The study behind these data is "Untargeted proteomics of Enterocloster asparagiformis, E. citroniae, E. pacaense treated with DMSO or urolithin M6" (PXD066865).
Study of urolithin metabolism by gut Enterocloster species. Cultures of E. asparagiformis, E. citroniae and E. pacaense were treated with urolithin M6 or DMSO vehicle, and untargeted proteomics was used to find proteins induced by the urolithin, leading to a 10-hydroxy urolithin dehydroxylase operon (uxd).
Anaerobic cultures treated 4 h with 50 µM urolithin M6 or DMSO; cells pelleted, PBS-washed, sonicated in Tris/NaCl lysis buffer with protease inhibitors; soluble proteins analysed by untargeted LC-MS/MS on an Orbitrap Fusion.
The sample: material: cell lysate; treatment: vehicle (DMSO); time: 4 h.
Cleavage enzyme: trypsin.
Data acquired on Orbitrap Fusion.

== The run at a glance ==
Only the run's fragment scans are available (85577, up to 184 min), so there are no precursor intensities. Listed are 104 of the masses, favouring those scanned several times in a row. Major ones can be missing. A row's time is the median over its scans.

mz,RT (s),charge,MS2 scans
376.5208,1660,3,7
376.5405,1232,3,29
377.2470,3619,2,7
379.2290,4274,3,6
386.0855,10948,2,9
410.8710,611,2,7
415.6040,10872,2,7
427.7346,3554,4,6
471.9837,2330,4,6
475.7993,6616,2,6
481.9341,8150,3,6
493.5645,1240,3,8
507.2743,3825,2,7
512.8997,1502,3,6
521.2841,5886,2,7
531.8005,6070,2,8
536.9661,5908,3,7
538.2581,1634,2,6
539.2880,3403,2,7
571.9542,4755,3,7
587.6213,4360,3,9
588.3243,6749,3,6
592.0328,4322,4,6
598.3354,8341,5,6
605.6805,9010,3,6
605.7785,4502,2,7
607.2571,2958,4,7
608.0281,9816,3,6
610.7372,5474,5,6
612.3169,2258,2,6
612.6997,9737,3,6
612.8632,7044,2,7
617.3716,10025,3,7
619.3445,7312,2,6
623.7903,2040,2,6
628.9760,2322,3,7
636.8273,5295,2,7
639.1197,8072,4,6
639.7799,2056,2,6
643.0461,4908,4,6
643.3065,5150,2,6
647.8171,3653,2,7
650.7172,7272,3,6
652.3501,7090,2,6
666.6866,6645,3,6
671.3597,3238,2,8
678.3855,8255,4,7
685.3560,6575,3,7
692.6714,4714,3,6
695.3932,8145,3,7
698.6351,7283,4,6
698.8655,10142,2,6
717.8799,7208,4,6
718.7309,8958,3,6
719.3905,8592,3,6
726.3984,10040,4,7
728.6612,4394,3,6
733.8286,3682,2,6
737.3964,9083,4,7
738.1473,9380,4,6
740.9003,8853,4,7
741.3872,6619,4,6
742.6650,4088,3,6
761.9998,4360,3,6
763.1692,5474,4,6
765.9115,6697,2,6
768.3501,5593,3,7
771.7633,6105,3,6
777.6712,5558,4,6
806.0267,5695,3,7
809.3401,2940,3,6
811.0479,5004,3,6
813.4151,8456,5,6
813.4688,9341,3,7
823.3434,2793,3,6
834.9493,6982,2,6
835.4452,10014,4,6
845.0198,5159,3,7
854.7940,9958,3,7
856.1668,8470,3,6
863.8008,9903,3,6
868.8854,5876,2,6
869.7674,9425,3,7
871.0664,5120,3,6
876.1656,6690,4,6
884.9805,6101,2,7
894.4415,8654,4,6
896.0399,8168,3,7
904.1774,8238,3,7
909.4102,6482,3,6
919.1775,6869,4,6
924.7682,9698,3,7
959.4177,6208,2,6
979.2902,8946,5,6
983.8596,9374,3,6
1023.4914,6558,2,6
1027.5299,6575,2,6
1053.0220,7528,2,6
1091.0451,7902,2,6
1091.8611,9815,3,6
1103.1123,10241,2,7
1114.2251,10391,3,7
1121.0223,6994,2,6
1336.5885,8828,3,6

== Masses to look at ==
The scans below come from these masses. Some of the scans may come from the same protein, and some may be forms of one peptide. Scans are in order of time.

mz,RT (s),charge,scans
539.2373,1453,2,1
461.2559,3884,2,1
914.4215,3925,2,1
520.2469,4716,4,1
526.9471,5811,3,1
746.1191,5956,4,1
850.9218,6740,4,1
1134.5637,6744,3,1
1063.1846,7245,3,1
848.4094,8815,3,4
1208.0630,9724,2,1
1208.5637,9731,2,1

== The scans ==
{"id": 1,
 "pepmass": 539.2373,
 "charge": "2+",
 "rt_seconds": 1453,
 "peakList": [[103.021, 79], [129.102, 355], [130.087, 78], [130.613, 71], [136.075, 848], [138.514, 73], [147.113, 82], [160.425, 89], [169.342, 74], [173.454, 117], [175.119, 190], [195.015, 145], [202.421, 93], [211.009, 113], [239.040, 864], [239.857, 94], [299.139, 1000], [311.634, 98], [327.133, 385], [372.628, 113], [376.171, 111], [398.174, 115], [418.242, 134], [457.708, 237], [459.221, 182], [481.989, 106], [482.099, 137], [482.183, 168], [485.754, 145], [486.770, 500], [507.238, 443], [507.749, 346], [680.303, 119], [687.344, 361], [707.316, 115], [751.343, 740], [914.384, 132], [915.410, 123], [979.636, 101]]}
Ions assigned:
147.113: y1
418.242: y3
680.303: y5
751.343: y6
376.171: y6++
457.708: y7++
327.133: b2
398.174: b3
129.102: y1-H2O
130.087: y1-NH3
687.344: y6-CH4SO
299.139: a2
507.238: precursor-CH4SO++
136.075: immonium Y
Suggested sequence: YYAM[Oxidation]DRDK
Probability: 99%
Other contenders: none
From: 2,3-bisphosphoglycerate-independent phosphoglycerate mutase (gpmI, A0A3E2VEK9, Enterocloster citroniae)

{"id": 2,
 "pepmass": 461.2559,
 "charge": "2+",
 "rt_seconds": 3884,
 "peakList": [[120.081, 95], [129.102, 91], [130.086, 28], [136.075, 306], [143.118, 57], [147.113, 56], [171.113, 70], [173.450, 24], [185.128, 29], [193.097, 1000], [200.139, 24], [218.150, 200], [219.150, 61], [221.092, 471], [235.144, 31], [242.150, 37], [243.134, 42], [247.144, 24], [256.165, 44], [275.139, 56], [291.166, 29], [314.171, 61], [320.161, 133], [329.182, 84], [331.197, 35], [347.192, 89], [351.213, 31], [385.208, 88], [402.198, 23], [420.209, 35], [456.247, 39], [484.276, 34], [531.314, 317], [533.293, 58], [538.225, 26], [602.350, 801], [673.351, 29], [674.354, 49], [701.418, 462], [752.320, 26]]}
Ions assigned:
147.113: y1
218.150: y2
347.192: y3
531.314: y5
602.350: y6
701.418: y7
351.213: y7++
221.092: b2
320.161: b3
129.102: y1-H2O
130.086: y1-NH3
200.139: y2-H2O
329.182: y3-H2O
193.097: a2
143.118: internal VA-CO
171.113: internal VA
185.128: internal AL
242.150: internal VAA
243.134: internal LE
256.165: internal AAL
314.171: internal ALE
385.208: internal AALE
136.075: immonium Y
Suggested sequence: GYVAALEAK
Probability: 99%
Other contenders: none
From: 2,3-bisphosphoglycerate-independent phosphoglycerate mutase (gpmI, A0A3E2VEK9, Enterocloster citroniae)

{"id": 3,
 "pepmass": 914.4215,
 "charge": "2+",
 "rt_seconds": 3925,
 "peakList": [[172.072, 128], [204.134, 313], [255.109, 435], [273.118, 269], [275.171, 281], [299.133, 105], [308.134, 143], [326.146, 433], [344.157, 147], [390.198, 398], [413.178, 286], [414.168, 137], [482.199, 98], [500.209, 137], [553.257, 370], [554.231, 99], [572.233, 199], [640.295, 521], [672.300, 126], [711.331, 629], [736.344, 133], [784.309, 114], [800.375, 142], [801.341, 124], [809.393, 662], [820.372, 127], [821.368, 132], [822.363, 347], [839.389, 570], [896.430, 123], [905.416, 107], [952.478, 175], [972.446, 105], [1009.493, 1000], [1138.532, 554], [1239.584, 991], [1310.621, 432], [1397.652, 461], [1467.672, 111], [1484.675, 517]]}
Ions assigned:
204.134: y2
275.171: y3
390.198: y4
553.257: y5
640.295: y6
711.331: y7
839.389: y8
952.478: y9
1009.493: y10
1138.532: y11
1239.584: y12
1310.621: y13
1397.652: y14
1484.675: y15
172.072: b2
273.118: b3
344.157: b4
822.363: y8-NH3
820.372: y17-NH3++
255.109: b3-H2O
326.146: b4-H2O
413.178: b5-H2O
500.209: b6-H2O
572.233: b7-NH3
672.300: b8-H2O
801.341: b9-H2O
905.416: precursor-H2O++
Suggested sequence: GNTASSATEGIQASYDAGK
Probability: 99%
Other contenders: none
From: 2,3-bisphosphoglycerate-independent phosphoglycerate mutase (gpmI, A0A3E2VEK9, Enterocloster citroniae)

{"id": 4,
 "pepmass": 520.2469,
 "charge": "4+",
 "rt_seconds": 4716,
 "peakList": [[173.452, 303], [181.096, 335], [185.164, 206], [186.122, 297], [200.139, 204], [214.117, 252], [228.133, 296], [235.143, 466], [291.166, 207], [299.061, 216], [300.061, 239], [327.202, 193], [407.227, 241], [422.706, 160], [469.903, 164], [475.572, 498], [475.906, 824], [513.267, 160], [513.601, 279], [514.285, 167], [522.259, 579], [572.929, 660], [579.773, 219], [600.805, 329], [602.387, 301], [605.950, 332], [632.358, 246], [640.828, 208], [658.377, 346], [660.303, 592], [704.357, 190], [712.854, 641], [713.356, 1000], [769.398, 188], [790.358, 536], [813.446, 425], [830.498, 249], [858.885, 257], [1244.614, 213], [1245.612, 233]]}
Ions assigned:
291.166: y3
522.259: y10++
579.773: y11++
790.358: y14++
858.885: y15++
572.929: y15+++
605.950: y16+++
660.303: y17+++
186.122: y2-H2O
235.143: a2
Suggested sequence: VYVHC[+58.0055]FLDGRDTPPESGK
Probability: 90%
Other contenders: none
From: 2,3-bisphosphoglycerate-independent phosphoglycerate mutase (gpmI, A0A3E2VEK9, Enterocloster citroniae)

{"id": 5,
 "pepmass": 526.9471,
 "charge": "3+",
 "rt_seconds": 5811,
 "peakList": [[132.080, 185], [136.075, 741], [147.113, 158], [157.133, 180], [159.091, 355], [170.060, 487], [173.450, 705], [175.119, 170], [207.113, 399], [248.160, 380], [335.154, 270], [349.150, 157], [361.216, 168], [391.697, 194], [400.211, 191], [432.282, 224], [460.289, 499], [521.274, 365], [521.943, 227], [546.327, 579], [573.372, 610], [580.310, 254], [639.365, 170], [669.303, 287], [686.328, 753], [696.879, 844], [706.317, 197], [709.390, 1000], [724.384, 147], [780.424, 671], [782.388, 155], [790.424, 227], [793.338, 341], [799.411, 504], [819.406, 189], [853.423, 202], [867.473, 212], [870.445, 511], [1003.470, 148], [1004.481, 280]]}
Ions assigned:
147.113: y1
248.160: y2
432.282: y4
546.327: y5
709.390: y6
780.424: y7
639.365: y11++
696.879: y12++
686.328: b5
799.411: b6
400.211: b6++
870.445: b7
669.303: b5-NH3
335.154: b5-NH3++
782.388: b6-NH3
391.697: b6-NH3++
853.423: b7-NH3
521.274: precursor-NH3+++
349.150: internal AYN
136.075: immonium Y
159.091: immonium W
Suggested sequence: WDRVELAYNALTK
Probability: 99%
Other contenders: none
From: 2,3-bisphosphoglycerate-independent phosphoglycerate mutase (gpmI, A0A3E2VEK9, Enterocloster citroniae)

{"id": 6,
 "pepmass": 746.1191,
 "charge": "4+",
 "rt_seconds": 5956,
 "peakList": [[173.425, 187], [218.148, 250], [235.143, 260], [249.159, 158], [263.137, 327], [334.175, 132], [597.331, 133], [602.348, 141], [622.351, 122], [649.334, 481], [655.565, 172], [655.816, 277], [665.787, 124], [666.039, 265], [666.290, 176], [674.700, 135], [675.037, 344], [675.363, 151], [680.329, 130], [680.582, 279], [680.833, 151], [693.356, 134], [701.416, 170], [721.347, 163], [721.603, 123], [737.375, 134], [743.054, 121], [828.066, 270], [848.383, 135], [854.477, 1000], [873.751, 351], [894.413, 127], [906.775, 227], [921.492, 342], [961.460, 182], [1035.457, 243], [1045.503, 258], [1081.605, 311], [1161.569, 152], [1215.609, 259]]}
Ions assigned:
218.148: y2
602.348: y6
701.416: y7
921.492: y9
597.331: y12++
649.334: y19+++
828.066: y23+++
873.751: y24+++
655.565: y24++++
906.775: y25+++
680.329: y25++++
263.137: b2
1035.457: b8
235.143: a2
334.175: internal YVA
655.816: y24++++ isotope
680.582: y25++++ isotope
680.833: y25++++ 2nd isotope
Suggested sequence: VYVHC[+58.0055]FLDGRDTPPESGKGYVAALEAK with an M+1 precursor
Probability: 90%
Other contenders: none
From: 2,3-bisphosphoglycerate-independent phosphoglycerate mutase (gpmI, A0A3E2VEK9, Enterocloster citroniae)

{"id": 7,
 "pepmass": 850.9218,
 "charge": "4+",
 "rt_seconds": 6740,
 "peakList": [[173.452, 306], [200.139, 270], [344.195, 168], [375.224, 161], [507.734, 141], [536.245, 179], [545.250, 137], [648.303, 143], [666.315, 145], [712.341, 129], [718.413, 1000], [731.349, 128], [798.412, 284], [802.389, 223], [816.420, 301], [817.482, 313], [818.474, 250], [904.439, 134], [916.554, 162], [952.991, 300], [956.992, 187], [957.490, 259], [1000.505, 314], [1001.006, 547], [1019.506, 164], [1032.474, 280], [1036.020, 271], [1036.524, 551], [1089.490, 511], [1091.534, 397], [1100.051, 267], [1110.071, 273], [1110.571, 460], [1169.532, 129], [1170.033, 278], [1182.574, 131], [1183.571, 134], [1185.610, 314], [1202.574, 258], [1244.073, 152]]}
Ions assigned:
375.224: y3
718.413: y6
817.482: y7
916.554: y8
956.992: y17++
1000.505: y18++
1036.020: y19++
1100.051: y20++
731.349: b8
802.389: b9
1032.474: b11
1089.490: b12
545.250: b12++
1202.574: b13
1169.532: b24++
1091.534: y20-NH3++
507.734: b11-H2O++
536.245: b12-H2O++
200.139: internal KA
344.195: internal VPF
957.490: y17++ isotope
1001.006: y18++ isotope
1036.524: y19++ isotope
1170.033: b24++ isotope
Suggested sequence: GRGNTASSATEGIQASYDAGKADEFVVPFVVEK
Probability: 90%
Other contenders: none
From: 2,3-bisphosphoglycerate-independent phosphoglycerate mutase (gpmI, A0A3E2VEK9, Enterocloster citroniae)

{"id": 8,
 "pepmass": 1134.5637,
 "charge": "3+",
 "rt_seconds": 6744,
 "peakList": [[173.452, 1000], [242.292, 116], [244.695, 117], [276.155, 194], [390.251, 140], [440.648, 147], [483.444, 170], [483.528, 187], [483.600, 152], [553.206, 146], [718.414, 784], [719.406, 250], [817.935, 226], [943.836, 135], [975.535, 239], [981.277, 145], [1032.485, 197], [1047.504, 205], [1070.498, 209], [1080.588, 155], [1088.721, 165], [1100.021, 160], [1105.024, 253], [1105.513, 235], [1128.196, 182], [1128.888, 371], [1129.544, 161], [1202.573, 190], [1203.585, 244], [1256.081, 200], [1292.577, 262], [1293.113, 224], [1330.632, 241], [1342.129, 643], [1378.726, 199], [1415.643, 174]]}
Ions assigned:
276.155: y2
718.414: y6
1378.726: y12
817.935: y15++
1032.485: b11
1202.573: b13
1330.632: b14
1047.504: b22++
1105.024: b23++
1292.577: b26++
1342.129: b27++
1203.585: b13 isotope
Suggested sequence: GRGNTASSATEGIQASYDAGKADEFVVPFVVEK with an M+1 precursor
Probability: 90%
Other contenders: none
From: 2,3-bisphosphoglycerate-independent phosphoglycerate mutase (gpmI, A0A3E2VEK9, Enterocloster citroniae)

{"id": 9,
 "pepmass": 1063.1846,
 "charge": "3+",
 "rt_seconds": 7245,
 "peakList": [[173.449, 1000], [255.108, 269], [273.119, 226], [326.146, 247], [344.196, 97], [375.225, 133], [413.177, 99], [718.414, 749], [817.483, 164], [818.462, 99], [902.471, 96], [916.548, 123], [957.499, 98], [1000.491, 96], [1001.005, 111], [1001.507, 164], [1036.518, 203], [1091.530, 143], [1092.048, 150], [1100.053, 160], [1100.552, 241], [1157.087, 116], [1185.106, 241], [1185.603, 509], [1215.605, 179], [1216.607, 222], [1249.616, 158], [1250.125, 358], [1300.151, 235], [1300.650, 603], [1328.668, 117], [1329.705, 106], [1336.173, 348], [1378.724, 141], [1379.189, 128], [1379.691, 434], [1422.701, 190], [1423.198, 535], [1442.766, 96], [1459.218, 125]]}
Compared with scan 7, the neutral mass is about 213.13 Da lighter. Recurring here: that scan's y3, y6, y7, y8 and y20++.
Ions assigned:
375.225: y3
718.414: y6
817.483: y7
916.548: y8
1378.724: y12
1100.053: y20++
1185.106: y22++
1249.616: y23++
1300.151: y24++
1379.189: y26++
1422.701: y27++
273.119: b3
1091.530: y20-NH3++
255.108: b3-H2O
326.146: b4-H2O
413.177: b5-H2O
344.196: internal VPF
1100.552: y20++ isotope
1185.603: y22++ isotope
1250.125: y23++ isotope
1300.650: y24++ isotope
1423.198: y27++ isotope
Suggested sequence: GNTASSATEGIQASYDAGKADEFVVPFVVEK
Probability: 90%
Other contenders: none
From: 2,3-bisphosphoglycerate-independent phosphoglycerate mutase (gpmI, A0A3E2VEK9, Enterocloster citroniae)

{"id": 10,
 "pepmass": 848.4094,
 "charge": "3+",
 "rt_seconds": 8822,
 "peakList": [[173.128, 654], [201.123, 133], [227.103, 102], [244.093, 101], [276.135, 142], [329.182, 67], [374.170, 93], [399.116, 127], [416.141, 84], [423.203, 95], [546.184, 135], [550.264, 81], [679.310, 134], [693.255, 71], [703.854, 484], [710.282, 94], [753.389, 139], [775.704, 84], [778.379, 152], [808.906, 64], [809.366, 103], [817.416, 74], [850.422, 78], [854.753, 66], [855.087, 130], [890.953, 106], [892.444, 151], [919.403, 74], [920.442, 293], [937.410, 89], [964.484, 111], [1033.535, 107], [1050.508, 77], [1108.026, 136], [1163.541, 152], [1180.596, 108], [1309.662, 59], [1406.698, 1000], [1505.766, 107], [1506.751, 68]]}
Ions assigned:
550.264: y4
679.310: y5
778.379: y6
920.442: y8
1033.535: y9
1180.596: y10
1406.698: y12
703.854: y12++
1505.766: y13
753.389: y13++
817.416: y14++
890.953: y15++
964.484: y16++
1050.508: y18++
1108.026: y19++
201.123: b2
329.182: b3
808.906: y14-NH3++
1163.541: y20-NH3++
173.128: a2
227.103: internal PE
244.093: internal QD
276.135: internal FQ
374.170: internal PEF
416.141: internal QDGD
423.203: internal FFQ
Suggested sequence: SIQDGDFFQVPEFLAAVENC[+58.0055]KK
Probability: 90%
Other contenders: none
From: 2,3-bisphosphoglycerate-independent phosphoglycerate mutase (gpmI, A0A3E2VEK9, Enterocloster citroniae)

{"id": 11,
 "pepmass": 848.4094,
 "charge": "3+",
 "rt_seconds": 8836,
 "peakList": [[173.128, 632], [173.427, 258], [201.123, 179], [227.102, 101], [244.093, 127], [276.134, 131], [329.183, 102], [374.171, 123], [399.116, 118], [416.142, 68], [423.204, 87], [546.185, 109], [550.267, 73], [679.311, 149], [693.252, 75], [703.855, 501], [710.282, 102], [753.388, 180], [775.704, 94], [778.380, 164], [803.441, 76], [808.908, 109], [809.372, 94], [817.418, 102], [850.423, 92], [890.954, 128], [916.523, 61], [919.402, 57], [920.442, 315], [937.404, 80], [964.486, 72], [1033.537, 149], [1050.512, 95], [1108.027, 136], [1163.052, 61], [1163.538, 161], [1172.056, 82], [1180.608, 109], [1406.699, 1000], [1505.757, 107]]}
The same precursor as scan 10 and at about the same time. The peaks in common include that scan's y12, y12++, y13++, y14++, y15++, y16++, y18++ and y19++.
Ions assigned:
550.267: y4
679.311: y5
778.380: y6
1033.537: y9
1180.608: y10
1406.699: y12
703.855: y12++
753.388: y13++
817.418: y14++
890.954: y15++
964.486: y16++
1050.512: y18++
1108.027: y19++
1172.056: y20++
201.123: b2
329.183: b3
808.908: y14-NH3++
1163.052: y20-H2O++
1163.538: y20-NH3++
173.128: a2
227.102: internal PE
244.093: internal QD
276.134: internal FQ
374.171: internal PEF
416.142: internal QDGD
423.204: internal FFQ
Suggested sequence: SIQDGDFFQVPEFLAAVENC[+58.0055]KK
Probability: 90%
Other contenders: none
From: 2,3-bisphosphoglycerate-independent phosphoglycerate mutase (gpmI, A0A3E2VEK9, Enterocloster citroniae)

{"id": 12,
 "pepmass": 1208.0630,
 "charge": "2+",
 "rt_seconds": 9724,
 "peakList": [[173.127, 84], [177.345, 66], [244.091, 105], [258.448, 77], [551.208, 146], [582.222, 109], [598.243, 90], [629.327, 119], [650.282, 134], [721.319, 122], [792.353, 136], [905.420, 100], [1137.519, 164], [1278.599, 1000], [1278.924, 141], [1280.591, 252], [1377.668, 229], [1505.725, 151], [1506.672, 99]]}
Against scan 10, the neutral mass is about 128.09 Da lighter. Moved by the same mass: that scan's y5 to 551.208 (y4 here), y6 to 650.282 (y5 here), y8 to 792.353 (y7 here), y12 to 1278.599 (y11 here), y13 to 1377.668 (y12 here).
Ions assigned:
551.208: y4
650.282: y5
721.319: y6
792.353: y7
1278.599: y11
1377.668: y12
1505.725: y13
1137.519: b10
598.243: b6-H2O
173.127: a2
244.091: internal QD
629.327: internal PEFLAA
Suggested sequence: SIQDGDFFQVPEFLAAVENC[+58.0055]K
Probability: 90%
Other contenders: none
From: 2,3-bisphosphoglycerate-independent phosphoglycerate mutase (gpmI, A0A3E2VEK9, Enterocloster citroniae)

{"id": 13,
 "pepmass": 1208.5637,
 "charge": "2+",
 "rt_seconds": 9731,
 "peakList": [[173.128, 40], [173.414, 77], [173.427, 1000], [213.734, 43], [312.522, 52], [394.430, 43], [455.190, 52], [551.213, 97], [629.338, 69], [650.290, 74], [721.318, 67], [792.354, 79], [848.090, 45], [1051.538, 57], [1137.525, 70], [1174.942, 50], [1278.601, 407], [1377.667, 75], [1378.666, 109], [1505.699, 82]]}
Ions assigned:
551.213: y4
721.318: y6
792.354: y7
1278.601: y11
1377.667: y12
1137.525: b10
173.128: a2
1378.666: y12 isotope
Suggested sequence: SIQDGDFFQVPEFLAAVENC[+58.0055]K with an M+1 precursor
Probability: 90%
Other contenders: none
From: 2,3-bisphosphoglycerate-independent phosphoglycerate mutase (gpmI, A0A3E2VEK9, Enterocloster citroniae)

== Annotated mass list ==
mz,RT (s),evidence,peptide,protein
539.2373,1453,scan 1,YYAM[Oxidation]DRDK,gpmI
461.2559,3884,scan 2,GYVAALEAK,gpmI
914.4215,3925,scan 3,GNTASSATEGIQASYDAGK,gpmI
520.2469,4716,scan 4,VYVHC[+58.0055]FLDGRDTPPESGK,gpmI
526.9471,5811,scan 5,WDRVELAYNALTK,gpmI
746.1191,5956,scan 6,VYVHC[+58.0055]FLDGRDTPPESGKGYVAALEAK with an M+1 precursor,gpmI
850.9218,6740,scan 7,GRGNTASSATEGIQASYDAGKADEFVVPFVVEK,gpmI
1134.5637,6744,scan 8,GRGNTASSATEGIQASYDAGKADEFVVPFVVEK with an M+1 precursor,gpmI
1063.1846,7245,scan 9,GNTASSATEGIQASYDAGKADEFVVPFVVEK,gpmI
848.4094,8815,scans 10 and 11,SIQDGDFFQVPEFLAAVENC[+58.0055]KK,gpmI
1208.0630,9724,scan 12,SIQDGDFFQVPEFLAAVENC[+58.0055]K,gpmI
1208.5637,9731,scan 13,SIQDGDFFQVPEFLAAVENC[+58.0055]K with an M+1 precursor,gpmI

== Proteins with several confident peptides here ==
- Scans 1, 2, 3, 4, 5, 6, 7, 8, 9, 10, 11, 12 and 13: 10 peptides of 2,3-bisphosphoglycerate-independent phosphoglycerate mutase (gpmI, A0A3E2VEK9, Enterocloster citroniae). These scans cover residues 85-106, 144-170, 186-193 and 195-240 of its 513 residues.